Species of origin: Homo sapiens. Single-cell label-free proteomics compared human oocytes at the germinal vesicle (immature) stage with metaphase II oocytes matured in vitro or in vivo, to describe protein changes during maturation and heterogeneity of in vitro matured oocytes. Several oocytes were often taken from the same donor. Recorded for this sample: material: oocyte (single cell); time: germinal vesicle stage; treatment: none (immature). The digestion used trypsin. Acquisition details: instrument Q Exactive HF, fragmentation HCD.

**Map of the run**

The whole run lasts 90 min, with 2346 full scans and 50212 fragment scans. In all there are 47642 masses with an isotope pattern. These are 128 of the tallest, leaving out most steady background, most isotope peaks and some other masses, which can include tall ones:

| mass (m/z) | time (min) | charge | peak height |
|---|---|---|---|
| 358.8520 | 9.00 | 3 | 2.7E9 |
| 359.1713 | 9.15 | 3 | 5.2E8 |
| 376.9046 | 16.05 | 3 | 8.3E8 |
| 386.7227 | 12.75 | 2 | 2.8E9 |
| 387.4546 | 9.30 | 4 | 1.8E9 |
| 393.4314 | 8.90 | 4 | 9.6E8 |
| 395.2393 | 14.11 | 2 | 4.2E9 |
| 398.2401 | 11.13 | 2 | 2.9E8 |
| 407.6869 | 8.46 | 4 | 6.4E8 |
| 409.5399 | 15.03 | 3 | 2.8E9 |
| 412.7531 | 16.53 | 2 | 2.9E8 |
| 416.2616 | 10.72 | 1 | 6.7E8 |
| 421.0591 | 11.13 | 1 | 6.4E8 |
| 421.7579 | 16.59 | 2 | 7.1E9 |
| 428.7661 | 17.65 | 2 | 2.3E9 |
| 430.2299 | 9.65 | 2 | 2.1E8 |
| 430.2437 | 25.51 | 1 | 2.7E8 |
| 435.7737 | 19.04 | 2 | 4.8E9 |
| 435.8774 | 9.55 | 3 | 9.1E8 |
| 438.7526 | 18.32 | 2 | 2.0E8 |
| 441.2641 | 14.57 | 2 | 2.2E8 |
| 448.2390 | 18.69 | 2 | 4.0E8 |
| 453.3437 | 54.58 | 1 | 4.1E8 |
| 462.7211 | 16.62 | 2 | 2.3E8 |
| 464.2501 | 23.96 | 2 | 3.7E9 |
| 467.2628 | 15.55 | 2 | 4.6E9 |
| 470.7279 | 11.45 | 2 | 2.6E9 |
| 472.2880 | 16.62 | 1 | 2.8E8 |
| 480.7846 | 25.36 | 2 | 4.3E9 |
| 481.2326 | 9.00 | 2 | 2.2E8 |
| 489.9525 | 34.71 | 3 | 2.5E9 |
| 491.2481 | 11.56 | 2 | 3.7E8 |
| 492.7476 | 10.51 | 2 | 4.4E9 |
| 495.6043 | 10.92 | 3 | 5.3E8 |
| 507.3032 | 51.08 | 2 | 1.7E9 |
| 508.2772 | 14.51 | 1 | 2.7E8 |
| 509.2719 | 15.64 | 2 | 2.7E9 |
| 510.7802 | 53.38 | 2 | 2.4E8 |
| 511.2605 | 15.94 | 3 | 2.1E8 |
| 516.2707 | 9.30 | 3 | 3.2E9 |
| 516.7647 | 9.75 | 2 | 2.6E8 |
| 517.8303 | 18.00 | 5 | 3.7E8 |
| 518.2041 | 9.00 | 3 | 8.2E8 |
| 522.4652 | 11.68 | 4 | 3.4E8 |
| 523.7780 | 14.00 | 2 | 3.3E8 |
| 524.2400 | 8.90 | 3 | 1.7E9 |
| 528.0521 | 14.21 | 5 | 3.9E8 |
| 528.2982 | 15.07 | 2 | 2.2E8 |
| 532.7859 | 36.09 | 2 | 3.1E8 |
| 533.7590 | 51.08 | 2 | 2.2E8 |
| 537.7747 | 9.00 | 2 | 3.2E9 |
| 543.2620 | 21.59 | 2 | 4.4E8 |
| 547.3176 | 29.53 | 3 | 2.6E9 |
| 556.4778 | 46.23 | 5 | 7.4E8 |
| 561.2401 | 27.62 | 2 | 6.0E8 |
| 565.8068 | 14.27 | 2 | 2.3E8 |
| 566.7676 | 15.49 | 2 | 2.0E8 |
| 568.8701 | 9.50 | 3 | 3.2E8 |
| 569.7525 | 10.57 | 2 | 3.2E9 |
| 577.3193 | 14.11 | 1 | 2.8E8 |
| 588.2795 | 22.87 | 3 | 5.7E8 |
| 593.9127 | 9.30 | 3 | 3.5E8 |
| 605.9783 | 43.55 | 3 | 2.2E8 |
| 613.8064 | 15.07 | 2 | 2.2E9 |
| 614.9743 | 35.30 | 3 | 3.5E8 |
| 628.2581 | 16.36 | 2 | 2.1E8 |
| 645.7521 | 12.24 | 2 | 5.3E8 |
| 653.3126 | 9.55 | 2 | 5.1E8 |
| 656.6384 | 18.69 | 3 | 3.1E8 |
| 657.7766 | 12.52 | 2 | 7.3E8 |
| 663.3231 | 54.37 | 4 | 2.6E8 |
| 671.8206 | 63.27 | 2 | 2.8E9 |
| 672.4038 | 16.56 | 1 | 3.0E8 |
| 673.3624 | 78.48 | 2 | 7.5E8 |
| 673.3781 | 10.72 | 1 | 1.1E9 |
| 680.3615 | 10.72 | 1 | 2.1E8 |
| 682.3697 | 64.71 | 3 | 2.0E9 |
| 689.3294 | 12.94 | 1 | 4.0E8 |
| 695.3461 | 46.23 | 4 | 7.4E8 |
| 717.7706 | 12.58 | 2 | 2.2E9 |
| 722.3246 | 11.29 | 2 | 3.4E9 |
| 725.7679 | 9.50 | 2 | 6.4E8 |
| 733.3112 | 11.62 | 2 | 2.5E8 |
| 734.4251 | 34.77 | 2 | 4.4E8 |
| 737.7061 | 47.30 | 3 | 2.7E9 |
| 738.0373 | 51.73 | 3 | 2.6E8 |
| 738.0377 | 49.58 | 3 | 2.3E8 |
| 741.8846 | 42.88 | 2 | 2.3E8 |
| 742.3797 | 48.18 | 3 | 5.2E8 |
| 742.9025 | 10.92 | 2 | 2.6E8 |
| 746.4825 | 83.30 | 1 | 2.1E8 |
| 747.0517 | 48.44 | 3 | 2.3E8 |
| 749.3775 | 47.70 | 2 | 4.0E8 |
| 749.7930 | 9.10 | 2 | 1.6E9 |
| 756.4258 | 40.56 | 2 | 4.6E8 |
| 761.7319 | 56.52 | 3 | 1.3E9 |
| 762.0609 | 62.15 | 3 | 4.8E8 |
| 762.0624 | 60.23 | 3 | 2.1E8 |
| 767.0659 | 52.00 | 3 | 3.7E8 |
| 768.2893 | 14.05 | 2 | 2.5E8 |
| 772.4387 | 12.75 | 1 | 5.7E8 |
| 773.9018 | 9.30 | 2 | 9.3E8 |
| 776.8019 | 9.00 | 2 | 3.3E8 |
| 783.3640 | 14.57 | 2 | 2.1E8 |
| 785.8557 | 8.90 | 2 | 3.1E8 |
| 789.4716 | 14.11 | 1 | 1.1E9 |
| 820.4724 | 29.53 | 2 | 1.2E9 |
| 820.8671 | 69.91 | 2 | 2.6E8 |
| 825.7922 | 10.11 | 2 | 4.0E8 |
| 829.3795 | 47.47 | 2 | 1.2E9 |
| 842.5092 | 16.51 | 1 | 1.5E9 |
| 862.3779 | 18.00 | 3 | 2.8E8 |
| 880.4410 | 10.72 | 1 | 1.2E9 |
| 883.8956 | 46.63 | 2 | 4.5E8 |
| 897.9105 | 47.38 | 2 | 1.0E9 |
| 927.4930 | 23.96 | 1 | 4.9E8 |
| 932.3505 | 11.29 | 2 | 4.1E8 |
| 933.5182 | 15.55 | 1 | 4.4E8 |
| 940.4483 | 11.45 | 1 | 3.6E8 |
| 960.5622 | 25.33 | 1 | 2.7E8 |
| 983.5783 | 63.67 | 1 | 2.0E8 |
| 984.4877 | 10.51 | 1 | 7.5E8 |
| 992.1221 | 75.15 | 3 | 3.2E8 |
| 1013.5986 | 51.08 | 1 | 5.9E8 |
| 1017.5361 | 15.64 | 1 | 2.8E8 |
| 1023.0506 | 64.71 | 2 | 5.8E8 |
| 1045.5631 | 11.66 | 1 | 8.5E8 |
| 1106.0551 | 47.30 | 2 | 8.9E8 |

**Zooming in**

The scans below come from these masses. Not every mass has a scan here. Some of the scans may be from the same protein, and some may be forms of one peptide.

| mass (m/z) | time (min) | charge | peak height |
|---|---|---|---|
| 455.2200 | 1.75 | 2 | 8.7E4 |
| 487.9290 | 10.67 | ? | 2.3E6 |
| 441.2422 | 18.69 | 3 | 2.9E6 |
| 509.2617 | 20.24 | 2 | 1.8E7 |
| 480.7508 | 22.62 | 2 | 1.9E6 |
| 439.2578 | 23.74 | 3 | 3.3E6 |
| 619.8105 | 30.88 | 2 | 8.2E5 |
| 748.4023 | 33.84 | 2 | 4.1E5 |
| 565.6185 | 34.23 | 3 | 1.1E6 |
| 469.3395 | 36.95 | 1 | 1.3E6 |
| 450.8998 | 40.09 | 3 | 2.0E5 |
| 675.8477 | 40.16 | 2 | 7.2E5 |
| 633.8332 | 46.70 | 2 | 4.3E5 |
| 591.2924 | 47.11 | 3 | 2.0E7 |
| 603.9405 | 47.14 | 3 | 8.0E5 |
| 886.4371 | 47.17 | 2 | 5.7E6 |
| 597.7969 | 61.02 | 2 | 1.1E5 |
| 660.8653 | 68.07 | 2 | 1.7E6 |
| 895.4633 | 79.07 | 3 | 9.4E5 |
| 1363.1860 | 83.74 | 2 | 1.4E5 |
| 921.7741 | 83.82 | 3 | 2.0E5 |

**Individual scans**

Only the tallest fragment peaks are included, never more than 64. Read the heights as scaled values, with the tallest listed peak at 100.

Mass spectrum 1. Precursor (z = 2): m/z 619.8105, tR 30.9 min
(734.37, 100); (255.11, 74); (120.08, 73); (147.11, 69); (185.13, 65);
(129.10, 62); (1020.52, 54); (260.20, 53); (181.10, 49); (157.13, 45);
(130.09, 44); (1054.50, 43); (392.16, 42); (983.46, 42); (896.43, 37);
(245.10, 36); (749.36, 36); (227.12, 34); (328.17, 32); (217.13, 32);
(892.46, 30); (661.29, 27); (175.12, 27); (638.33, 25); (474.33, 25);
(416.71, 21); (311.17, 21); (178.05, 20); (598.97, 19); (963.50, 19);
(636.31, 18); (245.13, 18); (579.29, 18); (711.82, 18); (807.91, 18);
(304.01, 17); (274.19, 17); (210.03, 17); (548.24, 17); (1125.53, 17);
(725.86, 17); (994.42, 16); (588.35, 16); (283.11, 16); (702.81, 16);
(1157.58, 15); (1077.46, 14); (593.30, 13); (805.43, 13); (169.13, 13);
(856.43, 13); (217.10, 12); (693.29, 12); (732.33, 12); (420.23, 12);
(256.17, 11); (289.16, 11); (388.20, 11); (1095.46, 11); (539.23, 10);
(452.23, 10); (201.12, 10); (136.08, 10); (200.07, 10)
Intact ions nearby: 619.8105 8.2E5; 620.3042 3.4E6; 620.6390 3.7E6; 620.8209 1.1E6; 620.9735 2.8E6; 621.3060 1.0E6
Peak annotations:
120.08	F immonium
185.13	b(2)
157.13	a(2)
1054.50	y(9)
983.46	y(8)
896.43	y(7)
749.36	y(6)
175.12	y(1)
274.19	y(2)
1125.53	y(10)
732.33	y(6)-NH3
256.17	b(3)
Suggested sequence: LAASFQSMEVR (0.90)
Further peaks fit a co-eluting peptide: M(+15.99)PFPVNHGASSEDTLLK (3+), giving y(1) 147.11, b(2) 245.10, y(2) 260.20, b(3) 392.16, y(4) 474.33, y(7) 805.43, y(8) 892.46, y(9) 963.50, y(10) 1020.52, y(11) 1157.58

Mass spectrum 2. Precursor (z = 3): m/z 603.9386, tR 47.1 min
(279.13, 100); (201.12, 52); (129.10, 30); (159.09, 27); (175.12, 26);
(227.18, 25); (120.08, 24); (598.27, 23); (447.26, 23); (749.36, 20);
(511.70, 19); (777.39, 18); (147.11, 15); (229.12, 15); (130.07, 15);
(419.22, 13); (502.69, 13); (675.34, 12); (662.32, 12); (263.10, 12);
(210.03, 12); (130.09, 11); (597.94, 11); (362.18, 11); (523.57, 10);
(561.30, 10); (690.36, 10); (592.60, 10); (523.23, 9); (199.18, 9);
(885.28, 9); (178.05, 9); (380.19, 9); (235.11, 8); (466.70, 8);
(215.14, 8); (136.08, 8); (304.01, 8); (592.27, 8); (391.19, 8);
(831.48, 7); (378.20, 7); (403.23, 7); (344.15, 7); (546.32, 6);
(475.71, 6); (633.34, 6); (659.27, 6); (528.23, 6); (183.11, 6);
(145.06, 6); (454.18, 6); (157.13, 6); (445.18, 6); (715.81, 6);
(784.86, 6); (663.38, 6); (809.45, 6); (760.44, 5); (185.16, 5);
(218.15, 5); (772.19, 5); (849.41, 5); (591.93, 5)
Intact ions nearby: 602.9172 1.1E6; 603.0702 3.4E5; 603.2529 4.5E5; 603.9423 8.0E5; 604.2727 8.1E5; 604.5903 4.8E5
Peak annotations:
175.12	y(1)
120.08	F immonium
598.27	prec-NH3^3+
511.70	b(8)^2+
502.69	b(8)-H2O^2+
675.34	y(6)
597.94	prec-H2O^3+
362.18	b(3)-H2O
523.57	y(13)^3+ M+1
561.30	y(5)
523.23	y(13)^3+
380.19	b(3)
215.14	a(2)
391.19	y(3)
659.27	y(11)^2+
454.18	b(7)^2+
445.18	b(7)-H2O^2+
715.81	y(12)^2+
Suggested sequence: ELHIFDNDLNGISER + a calcium ion in place of two protons (+37.947 Da) (site open) (0.90)

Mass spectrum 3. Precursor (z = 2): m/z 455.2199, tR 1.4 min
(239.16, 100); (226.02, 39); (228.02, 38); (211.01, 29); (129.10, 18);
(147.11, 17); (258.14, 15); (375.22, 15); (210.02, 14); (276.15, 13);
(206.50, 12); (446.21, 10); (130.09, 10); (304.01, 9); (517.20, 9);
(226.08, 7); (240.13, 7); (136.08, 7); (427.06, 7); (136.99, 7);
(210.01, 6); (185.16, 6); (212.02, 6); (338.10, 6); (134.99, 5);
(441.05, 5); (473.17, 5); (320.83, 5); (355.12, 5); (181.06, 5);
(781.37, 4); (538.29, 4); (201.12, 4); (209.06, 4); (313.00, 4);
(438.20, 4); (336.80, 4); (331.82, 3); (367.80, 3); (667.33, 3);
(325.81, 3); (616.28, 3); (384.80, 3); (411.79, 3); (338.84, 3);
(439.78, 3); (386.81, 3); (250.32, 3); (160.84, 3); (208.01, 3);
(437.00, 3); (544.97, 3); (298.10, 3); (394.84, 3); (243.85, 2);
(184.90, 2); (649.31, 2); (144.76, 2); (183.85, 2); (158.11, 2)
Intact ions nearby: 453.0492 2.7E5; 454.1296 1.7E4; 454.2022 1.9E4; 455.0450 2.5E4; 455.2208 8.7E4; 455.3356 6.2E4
Peak annotations:
129.10	y(1)-H2O
147.11	y(1)
258.14	y(2)-H2O
375.22	y(3)
276.15	y(2)
446.21	prec-H2O^2+
130.09	y(1)-NH3
517.20	b(4)-H2O
226.08	b(2)-NH3
136.08	Y immonium
355.12	b(3)-NH3
781.37	y(6)
538.29	y(4)
667.33	y(5)
616.28	b(5)-H2O
649.31	y(5)-H2O
Suggested sequence: QNEYVEK (0.99)

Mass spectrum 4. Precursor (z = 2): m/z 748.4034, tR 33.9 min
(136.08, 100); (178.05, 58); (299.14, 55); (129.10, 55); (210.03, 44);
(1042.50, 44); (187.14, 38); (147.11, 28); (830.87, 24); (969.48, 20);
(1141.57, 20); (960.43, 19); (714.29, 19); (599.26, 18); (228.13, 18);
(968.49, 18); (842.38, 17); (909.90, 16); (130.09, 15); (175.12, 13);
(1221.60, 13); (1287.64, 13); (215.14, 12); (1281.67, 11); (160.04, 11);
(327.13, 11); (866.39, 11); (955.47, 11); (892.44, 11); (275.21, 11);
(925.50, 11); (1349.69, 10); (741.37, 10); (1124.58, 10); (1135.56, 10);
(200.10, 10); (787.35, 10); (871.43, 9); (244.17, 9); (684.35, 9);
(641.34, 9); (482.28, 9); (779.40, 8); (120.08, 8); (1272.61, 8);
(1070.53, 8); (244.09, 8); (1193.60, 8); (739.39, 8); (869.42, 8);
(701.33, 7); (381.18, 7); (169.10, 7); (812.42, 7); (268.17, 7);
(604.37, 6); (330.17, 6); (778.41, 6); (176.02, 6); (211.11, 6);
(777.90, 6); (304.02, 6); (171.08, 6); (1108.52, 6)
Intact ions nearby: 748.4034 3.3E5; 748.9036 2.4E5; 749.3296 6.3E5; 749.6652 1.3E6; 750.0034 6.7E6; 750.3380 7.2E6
Peak annotations:
129.10	y(1)-H2O
187.14	a(2)
147.11	y(1)
130.09	y(1)-NH3
1221.60	b(11)
215.14	b(2)
1281.67	y(11)
892.44	b(8)
275.21	y(2)
925.50	y(8)
1349.69	b(12)
641.34	y(11)^2+
1193.60	a(11)
739.39	prec-H2O^2+
812.42	y(7)
604.37	y(5)
330.17	b(3)
1108.52	b(10)
Suggested sequence: TIDQLLADESLKK, carrying a sodium ion in place of a proton (+21.982 Da) at an undetermined site (0.90)

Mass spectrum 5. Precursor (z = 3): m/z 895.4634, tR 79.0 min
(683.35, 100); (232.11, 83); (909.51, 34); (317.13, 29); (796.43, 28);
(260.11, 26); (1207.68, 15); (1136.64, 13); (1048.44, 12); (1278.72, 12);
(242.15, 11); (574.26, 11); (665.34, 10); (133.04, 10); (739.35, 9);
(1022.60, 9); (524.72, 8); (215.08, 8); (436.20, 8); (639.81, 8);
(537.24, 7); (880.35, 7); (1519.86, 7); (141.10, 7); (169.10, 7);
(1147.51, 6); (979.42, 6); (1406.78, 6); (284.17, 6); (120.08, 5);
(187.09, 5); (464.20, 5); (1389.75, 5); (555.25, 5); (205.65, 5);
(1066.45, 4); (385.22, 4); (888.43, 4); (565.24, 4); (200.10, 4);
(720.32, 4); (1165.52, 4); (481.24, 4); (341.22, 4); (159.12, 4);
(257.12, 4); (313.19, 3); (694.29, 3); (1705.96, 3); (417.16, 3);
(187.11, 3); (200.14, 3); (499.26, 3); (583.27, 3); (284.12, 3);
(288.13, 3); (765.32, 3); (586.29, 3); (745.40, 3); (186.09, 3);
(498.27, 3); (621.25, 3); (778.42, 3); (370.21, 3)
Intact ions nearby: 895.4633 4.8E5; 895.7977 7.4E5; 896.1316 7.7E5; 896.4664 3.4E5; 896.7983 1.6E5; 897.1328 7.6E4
Peak annotations:
683.35	y(6)
232.11	a(2)
909.51	y(8)
317.13	b(3)
796.43	y(7)
260.11	b(2)
1207.68	y(11)
1136.64	y(10)
1048.44	b(10)-H2O
1278.72	y(12)
242.15	internal LQ
665.34	y(6)-H2O
133.04	a(1)
1022.60	y(9)
436.20	a(4)
537.24	internal PSNTH
880.35	b(8)
1519.86	y(14)
169.10	internal VS-H2O
1147.51	b(11)-H2O
979.42	b(9)
1406.78	y(13)
284.17	y(2)
120.08	F immonium
464.20	b(4)
1389.75	y(13)-NH3
1066.45	b(10)
385.22	y(3)
565.24	b(5)
200.10	internal QA
1165.52	b(11)
341.22	internal VLQ
257.12	internal AAN
313.19	internal LQA
694.29	b(6)
1705.96	y(16)
187.11	internal VS
499.26	y(4)
765.32	b(7)
586.29	y(5)
186.09	internal AN
778.42	y(7)-H2O
370.21	internal AANI
Suggested sequence: C(+57.02)VGFTEADVSVLQAANILLPSNTHK (0.99)

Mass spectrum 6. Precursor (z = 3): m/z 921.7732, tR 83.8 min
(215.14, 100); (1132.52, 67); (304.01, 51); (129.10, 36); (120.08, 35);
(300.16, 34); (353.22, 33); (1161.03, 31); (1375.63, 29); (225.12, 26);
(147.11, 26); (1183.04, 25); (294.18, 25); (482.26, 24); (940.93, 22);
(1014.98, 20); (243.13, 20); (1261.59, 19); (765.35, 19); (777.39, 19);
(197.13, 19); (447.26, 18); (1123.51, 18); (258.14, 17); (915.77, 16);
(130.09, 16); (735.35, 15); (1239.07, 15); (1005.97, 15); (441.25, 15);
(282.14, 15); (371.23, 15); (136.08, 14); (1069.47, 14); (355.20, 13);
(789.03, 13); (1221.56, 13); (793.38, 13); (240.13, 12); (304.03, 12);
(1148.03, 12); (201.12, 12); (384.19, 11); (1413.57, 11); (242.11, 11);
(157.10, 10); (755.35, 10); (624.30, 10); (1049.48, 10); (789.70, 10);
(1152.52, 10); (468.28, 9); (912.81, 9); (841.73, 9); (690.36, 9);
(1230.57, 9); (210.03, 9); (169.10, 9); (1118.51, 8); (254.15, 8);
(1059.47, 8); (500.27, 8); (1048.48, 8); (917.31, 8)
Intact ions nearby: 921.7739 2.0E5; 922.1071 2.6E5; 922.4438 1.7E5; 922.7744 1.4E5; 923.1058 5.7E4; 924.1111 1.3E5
Peak annotations:
215.14	a(2)
1132.52	y(20)^2+
129.10	y(1)-H2O
120.08	F immonium
300.16	b(3)
225.12	b(2)-H2O
147.11	y(1)
1183.04	y(21)^2+
294.18	y(2)
482.26	b(5)-H2O
940.93	y(16)^2+
243.13	b(2)
1123.51	y(20)-H2O^2+
258.14	internal GVT
915.77	prec-H2O^3+
130.09	y(1)-NH3
735.35	y(5)
441.25	y(3)
282.14	b(3)-H2O
371.23	internal IGVT
136.08	Y immonium
355.20	internal GVTP
240.13	internal GVT-H2O
201.12	internal VT
384.19	internal PASQ
1413.57	y(11)
242.11	internal PGS
157.10	internal GV
468.28	internal PGSII
169.10	internal PA
500.27	b(5)
1048.48	y(18)^2+
Suggested sequence: EIGVTPASQPGSIIPNSNLDYMFFK and a calcium ion in place of two protons (+37.947 Da), position not fixed by the fragments (0.40)

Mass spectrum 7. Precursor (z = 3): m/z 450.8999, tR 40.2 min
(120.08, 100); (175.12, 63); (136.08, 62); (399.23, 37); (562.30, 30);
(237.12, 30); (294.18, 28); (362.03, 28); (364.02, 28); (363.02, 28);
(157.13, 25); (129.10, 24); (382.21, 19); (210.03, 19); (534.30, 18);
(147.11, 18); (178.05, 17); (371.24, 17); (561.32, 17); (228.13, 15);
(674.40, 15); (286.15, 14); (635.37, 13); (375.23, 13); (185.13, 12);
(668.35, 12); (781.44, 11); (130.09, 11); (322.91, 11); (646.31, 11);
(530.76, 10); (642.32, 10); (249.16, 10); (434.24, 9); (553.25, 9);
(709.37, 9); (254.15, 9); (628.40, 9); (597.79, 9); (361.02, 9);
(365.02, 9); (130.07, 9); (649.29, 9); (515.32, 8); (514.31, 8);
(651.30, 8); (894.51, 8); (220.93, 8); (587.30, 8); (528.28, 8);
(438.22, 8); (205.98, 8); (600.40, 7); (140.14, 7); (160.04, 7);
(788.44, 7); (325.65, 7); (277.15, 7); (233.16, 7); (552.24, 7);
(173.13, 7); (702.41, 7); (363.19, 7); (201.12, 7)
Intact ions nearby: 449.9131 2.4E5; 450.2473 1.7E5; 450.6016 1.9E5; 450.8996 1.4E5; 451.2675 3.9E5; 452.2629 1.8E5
Peak annotations:
120.08	F immonium
136.08	Y immonium
399.23	b(3)
562.30	b(4)
294.18	y(2)
129.10	y(1)-H2O
382.21	b(3)-NH3
534.30	a(4)
147.11	y(1)
371.24	a(3)
286.15	b(2)
130.09	y(1)-NH3
642.32	y(5)
709.37	b(5)
528.28	y(4)
277.15	y(2)-NH3
Suggested sequence: REIYFNSFFK (0.99)

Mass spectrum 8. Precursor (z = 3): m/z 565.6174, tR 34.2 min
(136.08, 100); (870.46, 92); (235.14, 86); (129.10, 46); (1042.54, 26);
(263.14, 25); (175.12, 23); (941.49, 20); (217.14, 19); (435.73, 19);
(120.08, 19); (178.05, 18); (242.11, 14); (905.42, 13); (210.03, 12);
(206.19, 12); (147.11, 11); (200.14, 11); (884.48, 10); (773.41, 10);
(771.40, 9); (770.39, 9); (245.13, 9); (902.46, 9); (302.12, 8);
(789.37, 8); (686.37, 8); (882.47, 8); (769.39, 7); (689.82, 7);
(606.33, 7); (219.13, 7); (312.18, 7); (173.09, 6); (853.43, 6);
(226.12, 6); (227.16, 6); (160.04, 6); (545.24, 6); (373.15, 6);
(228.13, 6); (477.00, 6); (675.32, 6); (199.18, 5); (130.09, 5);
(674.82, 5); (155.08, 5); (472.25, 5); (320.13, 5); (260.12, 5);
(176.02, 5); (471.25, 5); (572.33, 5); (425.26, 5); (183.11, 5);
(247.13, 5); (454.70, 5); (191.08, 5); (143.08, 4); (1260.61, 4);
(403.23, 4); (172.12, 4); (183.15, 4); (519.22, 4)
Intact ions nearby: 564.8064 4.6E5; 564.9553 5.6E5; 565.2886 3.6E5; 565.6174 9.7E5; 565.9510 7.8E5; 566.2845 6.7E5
Peak annotations:
136.08	Y immonium
870.46	y(7)
235.14	a(2)
1042.54	y(9)
263.14	b(2)
175.12	y(1)
941.49	y(8)
435.73	y(7)^2+
120.08	F immonium
242.11	internal ATS-H2O
773.41	y(6)
302.12	internal TSM-H2O
686.37	y(5)
312.18	y(2)
173.09	internal AT
853.43	y(7)-NH3
155.08	internal AT-H2O
320.13	internal TSM
260.12	internal ATS
471.25	y(8)^2+
572.33	y(4)
425.26	y(3)
1260.61	y(11)
Suggested sequence: YVATSMTAPSNFLHR (0.99)

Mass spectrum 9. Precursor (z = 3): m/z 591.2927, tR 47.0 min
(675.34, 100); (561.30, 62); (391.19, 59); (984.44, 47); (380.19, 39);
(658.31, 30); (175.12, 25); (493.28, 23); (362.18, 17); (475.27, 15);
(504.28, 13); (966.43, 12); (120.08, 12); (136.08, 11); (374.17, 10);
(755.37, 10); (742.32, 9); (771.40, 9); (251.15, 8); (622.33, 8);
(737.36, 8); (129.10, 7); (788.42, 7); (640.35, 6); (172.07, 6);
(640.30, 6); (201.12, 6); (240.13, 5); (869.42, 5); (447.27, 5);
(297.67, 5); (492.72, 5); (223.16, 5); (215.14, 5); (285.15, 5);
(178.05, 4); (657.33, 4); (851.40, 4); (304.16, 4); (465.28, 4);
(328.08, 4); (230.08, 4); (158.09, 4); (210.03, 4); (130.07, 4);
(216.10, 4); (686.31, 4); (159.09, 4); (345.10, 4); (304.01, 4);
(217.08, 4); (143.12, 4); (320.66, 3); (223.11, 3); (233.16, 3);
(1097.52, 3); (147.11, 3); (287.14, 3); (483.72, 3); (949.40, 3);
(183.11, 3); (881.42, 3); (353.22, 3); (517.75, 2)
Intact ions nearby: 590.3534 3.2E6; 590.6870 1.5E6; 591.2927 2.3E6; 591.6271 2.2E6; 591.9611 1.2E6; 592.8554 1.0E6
Against scan 2, this peptide measures about 37.94 Da lighter. Recurring here: that scan's b(3), y(1), y(3), y(5) and y(6). Moved by the same mass, divided by the ion's charge: that scan's b(8)^2+ to 492.72, y(11)^2+ to 640.30.
Peak annotations:
675.34	y(6)
561.30	y(5)
391.19	y(3)
984.44	b(8)
380.19	b(3)
658.31	y(6)-NH3
175.12	y(1)
493.28	b(4)
362.18	b(3)-H2O
475.27	b(4)-H2O
504.28	y(4)
966.43	b(8)-H2O
120.08	F immonium
374.17	y(3)-NH3
755.37	b(6)
771.40	y(7)-NH3
251.15	internal LH
622.33	b(5)-H2O
737.36	b(6)-H2O
788.42	y(7)
640.35	b(5)
172.07	internal NG
640.30	y(11)^2+
201.12	internal IS
869.42	b(7)
492.72	b(8)^2+
223.16	internal LH-CO
215.14	a(2)
285.15	internal LNG
657.33	y(6)-H2O
851.40	b(7)-H2O
304.16	y(2)
465.28	a(4)
230.08	internal DN
158.09	y(1)-NH3
345.10	internal DND
217.08	internal SE
1097.52	b(9)
287.14	y(2)-NH3
483.72	b(8)-H2O^2+
183.11	internal IS-H2O
Suggested sequence: ELHIFDNDLNGISER (0.99)

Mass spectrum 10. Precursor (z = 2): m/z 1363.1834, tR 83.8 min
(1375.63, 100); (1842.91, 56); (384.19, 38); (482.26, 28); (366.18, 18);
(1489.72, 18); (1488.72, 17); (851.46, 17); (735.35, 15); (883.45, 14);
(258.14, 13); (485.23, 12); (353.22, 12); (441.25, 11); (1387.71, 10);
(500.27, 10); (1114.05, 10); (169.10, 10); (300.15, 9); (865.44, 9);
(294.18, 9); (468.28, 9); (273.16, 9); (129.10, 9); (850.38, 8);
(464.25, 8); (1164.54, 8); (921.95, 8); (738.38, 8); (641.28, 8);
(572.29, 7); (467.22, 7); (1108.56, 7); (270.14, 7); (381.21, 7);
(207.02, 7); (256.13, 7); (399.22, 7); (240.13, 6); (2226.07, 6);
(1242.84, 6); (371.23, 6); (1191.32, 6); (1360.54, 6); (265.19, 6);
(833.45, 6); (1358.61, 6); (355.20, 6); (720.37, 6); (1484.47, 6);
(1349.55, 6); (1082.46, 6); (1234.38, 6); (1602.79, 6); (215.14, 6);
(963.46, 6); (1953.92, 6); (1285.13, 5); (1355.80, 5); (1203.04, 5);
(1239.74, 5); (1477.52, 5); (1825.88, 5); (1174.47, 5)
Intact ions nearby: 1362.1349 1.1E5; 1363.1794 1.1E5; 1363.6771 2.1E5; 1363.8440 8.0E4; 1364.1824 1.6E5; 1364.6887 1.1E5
Peak annotations:
1375.63	y(11)
1842.91	y(16)
384.19	internal PASQ
482.26	b(5)-H2O
1489.72	y(12) M+1
1488.72	y(12)
735.35	y(5)
883.45	b(9)
258.14	internal GVT
441.25	y(3)
500.27	b(5)
169.10	internal PA
300.15	b(3)
865.44	b(9)-H2O
294.18	y(2)
468.28	internal PGSII
129.10	y(1)-H2O
850.38	y(6)
1164.54	y(9)
921.95	y(16)^2+
572.29	y(4)
270.14	internal TPA
381.21	b(4)-H2O
256.13	internal PAS
399.22	b(4)
240.13	internal GVT-H2O
371.23	a(4)
1358.61	y(11)-NH3
355.20	internal GVTP
215.14	a(2)
963.46	y(7)
1825.88	y(16)-NH3
Suggested sequence: EIGVTPASQPGSIIPNSNLDYMFFK (0.99)

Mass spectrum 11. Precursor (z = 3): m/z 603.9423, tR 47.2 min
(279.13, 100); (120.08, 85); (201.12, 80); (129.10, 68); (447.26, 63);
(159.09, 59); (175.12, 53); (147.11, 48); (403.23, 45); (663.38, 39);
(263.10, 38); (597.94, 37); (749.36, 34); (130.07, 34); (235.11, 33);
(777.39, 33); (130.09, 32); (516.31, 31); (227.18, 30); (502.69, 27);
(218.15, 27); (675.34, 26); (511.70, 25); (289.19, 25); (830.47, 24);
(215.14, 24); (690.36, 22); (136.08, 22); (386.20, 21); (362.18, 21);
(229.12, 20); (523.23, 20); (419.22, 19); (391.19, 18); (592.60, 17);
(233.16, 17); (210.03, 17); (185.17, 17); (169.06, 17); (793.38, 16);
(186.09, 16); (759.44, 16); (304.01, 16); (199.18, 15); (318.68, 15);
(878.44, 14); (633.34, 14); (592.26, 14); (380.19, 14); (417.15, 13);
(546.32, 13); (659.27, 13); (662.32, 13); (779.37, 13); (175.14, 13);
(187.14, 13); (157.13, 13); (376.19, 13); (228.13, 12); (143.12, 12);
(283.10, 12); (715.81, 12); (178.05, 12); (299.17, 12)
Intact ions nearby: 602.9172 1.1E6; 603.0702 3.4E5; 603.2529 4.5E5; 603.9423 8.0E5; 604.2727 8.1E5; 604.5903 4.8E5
Peak annotations:
120.08	F immonium
175.12	y(1)
597.94	prec-H2O^3+
502.69	b(8)-H2O^2+
675.34	y(6)
511.70	b(8)^2+
215.14	a(2)
386.20	y(7)-NH3^2+
362.18	b(3)-H2O
523.23	y(13)^3+
391.19	y(3)
380.19	b(3)
659.27	y(11)^2+
715.81	y(12)^2+
Suggested sequence: ELHIFDNDLNGISER, carrying a calcium ion in place of two protons (+37.947 Da) at an undetermined site (0.40)

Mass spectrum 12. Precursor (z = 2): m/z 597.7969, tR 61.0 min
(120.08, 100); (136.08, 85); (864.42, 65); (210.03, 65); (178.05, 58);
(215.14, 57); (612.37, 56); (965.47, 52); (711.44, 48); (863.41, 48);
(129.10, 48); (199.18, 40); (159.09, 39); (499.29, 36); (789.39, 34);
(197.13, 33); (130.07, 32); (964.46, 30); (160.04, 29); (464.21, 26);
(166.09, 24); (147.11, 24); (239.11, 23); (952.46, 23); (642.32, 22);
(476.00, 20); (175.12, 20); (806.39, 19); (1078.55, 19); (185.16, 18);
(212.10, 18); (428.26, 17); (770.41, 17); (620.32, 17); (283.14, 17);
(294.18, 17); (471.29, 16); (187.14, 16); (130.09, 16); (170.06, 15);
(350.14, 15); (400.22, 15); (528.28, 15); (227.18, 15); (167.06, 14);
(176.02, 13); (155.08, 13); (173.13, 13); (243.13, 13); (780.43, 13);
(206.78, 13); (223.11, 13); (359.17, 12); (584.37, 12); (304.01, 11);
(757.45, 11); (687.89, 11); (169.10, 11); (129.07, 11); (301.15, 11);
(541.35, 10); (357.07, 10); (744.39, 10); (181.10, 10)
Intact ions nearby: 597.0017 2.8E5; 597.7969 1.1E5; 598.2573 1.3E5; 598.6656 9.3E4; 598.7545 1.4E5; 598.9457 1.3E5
Relative to scan 7, the neutral mass is about 156.10 Da lighter. Shared peaks include scan 7's y(1), y(2), y(4) and y(5). Shifted by that mass: that scan's b(3) to 243.13 (b(2) here).
Peak annotations:
120.08	F immonium
136.08	Y immonium
215.14	a(2)
129.10	y(1)-H2O
789.39	y(6)
147.11	y(1)
952.46	y(7)
642.32	y(5)
294.18	y(2)
130.09	y(1)-NH3
528.28	y(4)
243.13	b(2)
Suggested sequence: EIYFNSFFK (0.99)

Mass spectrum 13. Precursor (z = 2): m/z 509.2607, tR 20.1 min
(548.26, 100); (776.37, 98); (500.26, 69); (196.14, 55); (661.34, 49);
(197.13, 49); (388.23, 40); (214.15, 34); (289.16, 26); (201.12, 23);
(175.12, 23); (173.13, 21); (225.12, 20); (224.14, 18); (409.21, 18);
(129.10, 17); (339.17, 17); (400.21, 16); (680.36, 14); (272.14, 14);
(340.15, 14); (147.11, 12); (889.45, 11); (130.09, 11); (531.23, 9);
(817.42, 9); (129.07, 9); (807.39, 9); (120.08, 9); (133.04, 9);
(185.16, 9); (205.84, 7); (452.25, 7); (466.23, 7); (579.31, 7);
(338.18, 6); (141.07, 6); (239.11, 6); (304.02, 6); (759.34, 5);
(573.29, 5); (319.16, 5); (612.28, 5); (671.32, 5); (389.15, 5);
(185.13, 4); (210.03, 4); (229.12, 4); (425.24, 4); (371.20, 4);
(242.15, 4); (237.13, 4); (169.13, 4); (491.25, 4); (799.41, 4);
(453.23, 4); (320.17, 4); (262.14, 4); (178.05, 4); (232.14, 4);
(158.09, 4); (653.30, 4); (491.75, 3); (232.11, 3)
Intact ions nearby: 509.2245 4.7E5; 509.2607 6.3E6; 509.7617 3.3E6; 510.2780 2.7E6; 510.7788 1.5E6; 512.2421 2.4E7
Peak annotations:
548.26	y(4)
776.37	y(6)
500.26	prec-H2O^2+
661.34	y(5)
388.23	y(3)
214.15	a(2)
289.16	y(2)
175.12	y(1)
225.12	b(2)-NH3
224.14	b(2)-H2O
339.17	b(3)-H2O
272.14	y(2)-NH3
340.15	b(3)-NH3
889.45	y(7)
531.23	y(4)-NH3
133.04	C(cam) immonium
452.25	b(4)-H2O
759.34	y(6)-NH3
612.28	b(5)-H2O
389.15	internal DLC(+57.02)
229.12	internal LD
371.20	y(3)-NH3
242.15	b(2)
453.23	b(4)-NH3
158.09	y(1)-NH3
Suggested sequence: QLDLC(+57.02)VNR (0.99)
Further peaks fit a co-eluting peptide: SLHTLFGDK (2+), giving y(1) 147.11, b(2) 201.12, y(2) 262.14, y(3) 319.16, b(3) 338.18, y(4) 466.23, y(5) 579.31, y(6) 680.36, y(7) 817.42

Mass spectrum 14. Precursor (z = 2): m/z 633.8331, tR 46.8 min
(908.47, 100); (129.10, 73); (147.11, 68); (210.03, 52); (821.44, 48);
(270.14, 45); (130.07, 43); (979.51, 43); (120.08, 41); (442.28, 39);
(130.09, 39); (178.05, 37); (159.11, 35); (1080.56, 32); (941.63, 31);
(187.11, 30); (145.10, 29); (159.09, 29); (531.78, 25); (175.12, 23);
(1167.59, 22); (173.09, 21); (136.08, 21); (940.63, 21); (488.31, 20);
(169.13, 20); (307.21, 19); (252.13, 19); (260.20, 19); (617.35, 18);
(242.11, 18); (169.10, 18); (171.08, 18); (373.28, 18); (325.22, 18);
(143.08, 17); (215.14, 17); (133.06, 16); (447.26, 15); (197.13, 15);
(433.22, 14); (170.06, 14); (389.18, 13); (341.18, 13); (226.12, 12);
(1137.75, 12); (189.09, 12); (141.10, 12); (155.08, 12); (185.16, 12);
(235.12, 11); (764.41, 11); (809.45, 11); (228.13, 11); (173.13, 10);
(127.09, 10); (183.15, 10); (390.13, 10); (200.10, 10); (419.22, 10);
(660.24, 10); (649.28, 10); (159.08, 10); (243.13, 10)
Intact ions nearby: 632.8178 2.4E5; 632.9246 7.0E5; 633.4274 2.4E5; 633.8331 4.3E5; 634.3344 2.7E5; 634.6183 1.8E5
Peak annotations:
908.47	y(8)
129.10	y(1)-H2O
147.11	y(1)
821.44	y(7)
270.14	b(3)-H2O
979.51	y(9)
120.08	F immonium
130.09	y(1)-NH3
159.11	a(2)
1080.56	y(10)
187.11	b(2)
145.10	internal TA-CO
531.78	y(10)-H2O^2+
1167.59	y(11)
173.09	internal TA
488.31	y(4)
260.20	y(2)
617.35	y(5)
169.10	b(2)-H2O
171.08	internal ST-H2O
373.28	y(3)
341.18	b(4)-H2O
189.09	internal ST
155.08	internal TA-H2O
764.41	y(6)
159.08	internal AS
Suggested sequence: VSTASGFEDLLK (0.99)

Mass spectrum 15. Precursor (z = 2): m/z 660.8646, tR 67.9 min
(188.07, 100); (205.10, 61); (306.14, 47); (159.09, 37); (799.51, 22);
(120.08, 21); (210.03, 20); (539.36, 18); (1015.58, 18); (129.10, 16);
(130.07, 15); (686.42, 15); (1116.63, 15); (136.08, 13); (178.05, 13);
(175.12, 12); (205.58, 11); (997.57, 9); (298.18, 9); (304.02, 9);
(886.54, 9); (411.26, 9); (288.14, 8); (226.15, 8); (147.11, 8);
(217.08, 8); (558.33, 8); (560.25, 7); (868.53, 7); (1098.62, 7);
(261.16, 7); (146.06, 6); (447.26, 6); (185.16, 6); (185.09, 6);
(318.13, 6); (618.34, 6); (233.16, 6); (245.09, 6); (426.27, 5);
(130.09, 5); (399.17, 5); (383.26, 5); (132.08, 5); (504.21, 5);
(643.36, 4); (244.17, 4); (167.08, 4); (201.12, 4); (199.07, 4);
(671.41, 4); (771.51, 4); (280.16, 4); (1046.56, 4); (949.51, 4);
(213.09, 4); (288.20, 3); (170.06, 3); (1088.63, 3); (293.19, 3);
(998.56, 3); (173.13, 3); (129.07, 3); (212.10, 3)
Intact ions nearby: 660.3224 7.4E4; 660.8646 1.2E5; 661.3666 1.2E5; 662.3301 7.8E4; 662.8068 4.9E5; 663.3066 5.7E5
Peak annotations:
205.10	y(1)
306.14	y(2)
159.09	W immonium
799.51	b(7)
120.08	F immonium
539.36	b(5)
1015.58	b(9)
686.42	b(6)
1116.63	b(10)
997.57	b(9)-H2O
298.18	internal PSL
886.54	b(8)
411.26	internal PSLI
288.14	y(2)-H2O
226.15	b(2)
217.08	internal SE
558.33	internal PSLIF
868.53	b(8)-H2O
1098.62	b(10)-H2O
261.16	internal IF
185.09	internal PS
318.13	internal SET
233.16	internal IF-CO
426.27	b(4)
504.21	y(4)-H2O
167.08	internal PS-H2O
201.12	internal SL
199.07	internal SE-H2O
671.41	internal PSLIFL
771.51	a(7)
280.16	internal PSL-H2O
1088.63	a(10)
998.56	b(9)-NH3
173.13	internal SL-CO
Suggested sequence: KPSLIFLSETW (0.99)

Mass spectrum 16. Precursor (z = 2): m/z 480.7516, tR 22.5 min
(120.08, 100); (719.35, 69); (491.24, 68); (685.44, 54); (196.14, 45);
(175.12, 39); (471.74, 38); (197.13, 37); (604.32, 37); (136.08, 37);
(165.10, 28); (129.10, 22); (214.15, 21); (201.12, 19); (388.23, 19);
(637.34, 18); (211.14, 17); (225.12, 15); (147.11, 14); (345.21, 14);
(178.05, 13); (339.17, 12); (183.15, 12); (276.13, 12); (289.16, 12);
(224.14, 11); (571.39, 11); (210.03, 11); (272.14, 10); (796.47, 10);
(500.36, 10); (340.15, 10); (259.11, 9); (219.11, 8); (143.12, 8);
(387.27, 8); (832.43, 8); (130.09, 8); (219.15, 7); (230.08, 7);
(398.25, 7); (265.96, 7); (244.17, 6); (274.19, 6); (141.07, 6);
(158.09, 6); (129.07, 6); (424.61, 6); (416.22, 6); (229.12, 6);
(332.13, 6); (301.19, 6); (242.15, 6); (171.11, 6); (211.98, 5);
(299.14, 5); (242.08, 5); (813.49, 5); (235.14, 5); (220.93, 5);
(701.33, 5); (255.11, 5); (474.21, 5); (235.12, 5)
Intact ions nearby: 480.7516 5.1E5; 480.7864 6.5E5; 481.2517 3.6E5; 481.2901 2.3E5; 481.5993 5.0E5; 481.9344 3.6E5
Relative to scan 13, this peptide measures about 57.02 Da lighter. Recurring here: that scan's b(2), y(1), y(2) and y(3). Moved by the same mass: that scan's y(4) to 491.24, y(5) to 604.32, y(6) to 719.35, y(7) to 832.43.
Peak annotations:
719.35	y(6)
491.24	y(4)
175.12	y(1)
471.74	prec-H2O^2+
604.32	y(5)
214.15	a(2)
388.23	y(3)
225.12	b(2)-NH3
339.17	b(3)-H2O
289.16	y(2)
224.14	b(2)-H2O
272.14	y(2)-NH3
340.15	b(3)-NH3
832.43	y(7)
158.09	y(1)-NH3
332.13	internal DLC
242.15	b(2)
474.21	y(4)-NH3
Suggested sequence: QLDLCVNR (0.99)

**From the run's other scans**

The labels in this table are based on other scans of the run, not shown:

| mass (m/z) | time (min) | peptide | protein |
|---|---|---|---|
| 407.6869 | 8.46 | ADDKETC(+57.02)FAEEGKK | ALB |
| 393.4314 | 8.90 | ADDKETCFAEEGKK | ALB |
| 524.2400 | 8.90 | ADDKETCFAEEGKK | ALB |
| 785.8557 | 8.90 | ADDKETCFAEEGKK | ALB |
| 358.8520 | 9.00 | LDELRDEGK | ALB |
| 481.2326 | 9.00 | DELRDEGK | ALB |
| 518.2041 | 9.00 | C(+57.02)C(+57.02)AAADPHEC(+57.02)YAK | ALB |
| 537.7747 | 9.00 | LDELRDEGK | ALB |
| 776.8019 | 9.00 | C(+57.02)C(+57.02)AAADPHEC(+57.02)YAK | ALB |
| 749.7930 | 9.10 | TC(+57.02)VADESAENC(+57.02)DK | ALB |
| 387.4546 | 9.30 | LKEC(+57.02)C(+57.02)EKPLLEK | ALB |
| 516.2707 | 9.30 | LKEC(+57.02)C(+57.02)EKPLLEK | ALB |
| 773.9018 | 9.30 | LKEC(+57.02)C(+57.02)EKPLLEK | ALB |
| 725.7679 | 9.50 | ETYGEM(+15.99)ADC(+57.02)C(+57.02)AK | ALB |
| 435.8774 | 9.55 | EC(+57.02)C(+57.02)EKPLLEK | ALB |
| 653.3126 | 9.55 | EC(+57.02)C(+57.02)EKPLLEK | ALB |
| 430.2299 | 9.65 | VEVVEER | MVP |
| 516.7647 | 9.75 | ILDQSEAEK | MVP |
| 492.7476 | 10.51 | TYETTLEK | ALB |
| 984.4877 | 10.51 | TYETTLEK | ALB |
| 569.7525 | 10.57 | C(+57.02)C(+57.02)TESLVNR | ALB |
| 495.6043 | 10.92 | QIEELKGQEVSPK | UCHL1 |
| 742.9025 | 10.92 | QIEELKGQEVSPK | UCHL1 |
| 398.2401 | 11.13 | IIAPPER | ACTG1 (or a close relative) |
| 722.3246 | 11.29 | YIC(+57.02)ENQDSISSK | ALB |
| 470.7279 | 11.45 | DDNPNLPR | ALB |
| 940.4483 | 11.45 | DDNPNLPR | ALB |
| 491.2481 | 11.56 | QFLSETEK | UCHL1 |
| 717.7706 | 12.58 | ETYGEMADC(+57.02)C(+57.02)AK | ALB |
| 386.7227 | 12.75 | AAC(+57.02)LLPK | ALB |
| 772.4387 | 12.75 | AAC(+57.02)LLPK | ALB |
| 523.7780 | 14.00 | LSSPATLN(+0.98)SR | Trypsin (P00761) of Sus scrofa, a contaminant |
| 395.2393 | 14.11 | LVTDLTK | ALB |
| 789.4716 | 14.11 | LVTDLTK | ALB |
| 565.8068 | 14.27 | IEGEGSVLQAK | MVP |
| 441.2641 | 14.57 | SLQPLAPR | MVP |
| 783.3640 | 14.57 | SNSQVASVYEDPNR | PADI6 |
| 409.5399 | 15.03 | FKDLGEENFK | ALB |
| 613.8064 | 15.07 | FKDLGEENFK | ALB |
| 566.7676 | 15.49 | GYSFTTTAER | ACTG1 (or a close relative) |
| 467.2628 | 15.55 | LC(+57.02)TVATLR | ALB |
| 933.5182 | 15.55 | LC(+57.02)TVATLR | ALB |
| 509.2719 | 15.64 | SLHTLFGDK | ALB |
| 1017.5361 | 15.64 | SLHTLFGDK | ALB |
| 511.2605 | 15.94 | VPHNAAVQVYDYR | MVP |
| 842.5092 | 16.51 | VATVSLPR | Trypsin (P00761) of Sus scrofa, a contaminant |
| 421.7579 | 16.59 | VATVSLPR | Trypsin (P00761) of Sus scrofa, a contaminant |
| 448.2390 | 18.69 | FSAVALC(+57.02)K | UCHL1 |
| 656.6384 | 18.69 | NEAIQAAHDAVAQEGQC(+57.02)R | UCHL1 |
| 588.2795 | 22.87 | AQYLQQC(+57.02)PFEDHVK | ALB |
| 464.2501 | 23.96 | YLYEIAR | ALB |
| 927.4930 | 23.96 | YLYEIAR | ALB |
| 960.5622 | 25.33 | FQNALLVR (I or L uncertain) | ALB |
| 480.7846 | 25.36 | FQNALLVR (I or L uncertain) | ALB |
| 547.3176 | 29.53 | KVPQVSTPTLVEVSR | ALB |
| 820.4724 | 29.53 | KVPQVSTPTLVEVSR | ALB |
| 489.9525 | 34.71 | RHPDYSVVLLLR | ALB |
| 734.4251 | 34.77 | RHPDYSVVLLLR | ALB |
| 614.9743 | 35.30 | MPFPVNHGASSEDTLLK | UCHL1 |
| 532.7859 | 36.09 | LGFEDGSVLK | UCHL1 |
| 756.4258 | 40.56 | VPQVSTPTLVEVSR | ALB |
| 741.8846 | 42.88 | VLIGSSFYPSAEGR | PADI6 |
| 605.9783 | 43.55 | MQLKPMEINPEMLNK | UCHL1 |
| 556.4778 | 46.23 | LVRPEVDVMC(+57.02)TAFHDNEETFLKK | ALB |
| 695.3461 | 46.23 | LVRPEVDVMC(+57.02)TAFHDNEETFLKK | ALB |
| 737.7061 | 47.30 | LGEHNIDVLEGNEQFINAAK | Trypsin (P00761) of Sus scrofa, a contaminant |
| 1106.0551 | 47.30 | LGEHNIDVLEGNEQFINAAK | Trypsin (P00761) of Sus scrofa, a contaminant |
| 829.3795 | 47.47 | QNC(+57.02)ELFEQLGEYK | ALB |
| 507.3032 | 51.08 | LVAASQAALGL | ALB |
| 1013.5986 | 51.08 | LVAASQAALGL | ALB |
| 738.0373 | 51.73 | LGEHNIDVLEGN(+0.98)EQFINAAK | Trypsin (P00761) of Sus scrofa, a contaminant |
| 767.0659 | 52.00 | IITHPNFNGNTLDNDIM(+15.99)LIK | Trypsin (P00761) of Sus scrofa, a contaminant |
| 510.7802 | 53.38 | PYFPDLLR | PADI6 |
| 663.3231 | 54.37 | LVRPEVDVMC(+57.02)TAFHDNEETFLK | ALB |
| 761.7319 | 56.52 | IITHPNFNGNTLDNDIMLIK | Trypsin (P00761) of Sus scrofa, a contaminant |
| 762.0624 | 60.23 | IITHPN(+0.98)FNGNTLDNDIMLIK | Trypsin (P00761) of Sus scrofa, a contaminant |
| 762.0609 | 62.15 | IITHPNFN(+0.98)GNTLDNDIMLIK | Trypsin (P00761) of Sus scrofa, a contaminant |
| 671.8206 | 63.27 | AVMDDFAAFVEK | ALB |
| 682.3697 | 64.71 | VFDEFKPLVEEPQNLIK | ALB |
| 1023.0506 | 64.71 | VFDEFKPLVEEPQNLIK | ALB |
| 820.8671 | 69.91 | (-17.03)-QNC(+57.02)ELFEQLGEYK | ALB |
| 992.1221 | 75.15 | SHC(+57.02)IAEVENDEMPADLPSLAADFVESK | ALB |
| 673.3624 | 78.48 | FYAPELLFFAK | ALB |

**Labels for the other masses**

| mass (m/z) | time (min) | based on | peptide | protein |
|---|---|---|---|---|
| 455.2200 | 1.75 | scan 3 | QNEYVEK | PADI6 |
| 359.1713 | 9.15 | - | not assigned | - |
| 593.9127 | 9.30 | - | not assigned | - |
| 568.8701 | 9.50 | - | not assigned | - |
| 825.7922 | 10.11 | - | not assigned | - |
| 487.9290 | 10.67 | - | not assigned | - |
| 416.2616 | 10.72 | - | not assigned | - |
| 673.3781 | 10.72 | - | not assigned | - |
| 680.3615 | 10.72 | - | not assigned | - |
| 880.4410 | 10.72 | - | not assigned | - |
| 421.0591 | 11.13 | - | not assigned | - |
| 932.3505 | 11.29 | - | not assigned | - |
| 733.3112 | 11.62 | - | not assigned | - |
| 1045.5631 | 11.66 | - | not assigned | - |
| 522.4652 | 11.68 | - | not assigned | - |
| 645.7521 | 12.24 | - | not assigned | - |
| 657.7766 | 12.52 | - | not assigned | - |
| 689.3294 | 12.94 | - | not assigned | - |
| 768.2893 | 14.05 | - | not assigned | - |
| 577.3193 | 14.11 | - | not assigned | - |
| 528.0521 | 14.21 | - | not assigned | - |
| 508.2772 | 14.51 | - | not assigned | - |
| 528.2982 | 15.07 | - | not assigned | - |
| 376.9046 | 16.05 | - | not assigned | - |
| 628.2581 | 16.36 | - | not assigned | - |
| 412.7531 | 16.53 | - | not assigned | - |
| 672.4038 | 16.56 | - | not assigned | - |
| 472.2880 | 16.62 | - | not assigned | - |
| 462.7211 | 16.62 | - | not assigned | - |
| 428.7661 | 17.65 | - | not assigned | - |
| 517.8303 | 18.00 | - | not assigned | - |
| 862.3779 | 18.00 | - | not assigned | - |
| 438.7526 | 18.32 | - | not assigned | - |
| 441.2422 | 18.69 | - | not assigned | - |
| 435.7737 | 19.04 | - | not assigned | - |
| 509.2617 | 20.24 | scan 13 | QLDLC(+57.02)VNR | NLRP11 |
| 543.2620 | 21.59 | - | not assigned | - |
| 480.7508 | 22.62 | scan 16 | QLDLCVNR | NLRP11 |
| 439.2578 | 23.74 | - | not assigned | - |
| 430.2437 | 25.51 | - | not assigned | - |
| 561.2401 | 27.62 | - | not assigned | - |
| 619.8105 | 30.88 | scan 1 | LAASFQSMEVR | RRAGA (or a close relative) |
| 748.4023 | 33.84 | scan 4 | TIDQLLADESLKK with a sodium ion in place of a proton (+21.982 Da) (unlocalised) | PADI6 |
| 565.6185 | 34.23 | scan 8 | YVATSMTAPSNFLHR | HSDL1 |
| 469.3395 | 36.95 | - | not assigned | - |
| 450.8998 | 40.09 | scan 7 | REIYFNSFFK | NLRP11 |
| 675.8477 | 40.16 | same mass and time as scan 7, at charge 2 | REIYFNSFFK | NLRP11 |
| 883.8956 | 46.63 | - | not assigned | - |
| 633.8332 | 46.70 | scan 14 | VSTASGFEDLLK | NLRP11 |
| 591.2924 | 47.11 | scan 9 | ELHIFDNDLNGISER | NLRP11 |
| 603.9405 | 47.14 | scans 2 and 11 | ELHIFDNDLNGISER with a calcium ion in place of two protons (+37.947 Da) (unlocalised) | NLRP11 |
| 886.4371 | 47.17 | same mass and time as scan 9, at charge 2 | ELHIFDNDLNGISER | NLRP11 |
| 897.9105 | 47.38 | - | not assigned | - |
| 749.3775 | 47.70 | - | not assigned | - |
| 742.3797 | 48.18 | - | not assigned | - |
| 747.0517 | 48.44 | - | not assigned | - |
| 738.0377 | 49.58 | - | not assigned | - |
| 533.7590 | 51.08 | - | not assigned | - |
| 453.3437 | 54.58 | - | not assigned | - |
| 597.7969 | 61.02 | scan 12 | EIYFNSFFK | NLRP11 |
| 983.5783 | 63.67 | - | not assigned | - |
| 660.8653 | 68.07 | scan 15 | KPSLIFLSETW | NLRP11 |
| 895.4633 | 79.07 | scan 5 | C(+57.02)VGFTEADVSVLQAANILLPSNTHK | NLRP11 |
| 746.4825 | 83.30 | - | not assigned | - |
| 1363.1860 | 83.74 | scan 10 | EIGVTPASQPGSIIPNSNLDYMFFK | NLRP11 |
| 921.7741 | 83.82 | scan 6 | EIGVTPASQPGSIIPNSNLDYMFFK + a calcium ion in place of two protons (+37.947 Da) (site open) (only a guess) | NLRP11, if the peptide is right |

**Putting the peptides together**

- Scans 2, 5, 7, 9, 10, 12, 13, 14, 15 and 16: 8 peptides of NACHT, LRR and PYD domains-containing protein 11 (NLRP11, P59045). These scans cover residues 305-314, 419-443, 637-651, 672-683, 807-814, 973-983 and 990-1014 of its 1033 residues. Scans 6 and 11 may belong here too.
- Scans 3 and 4: 2 peptides of Inactive protein-arginine deiminase type-6 (PADI6, Q6TGC4). These scans cover residues 545-564 of its 694 residues.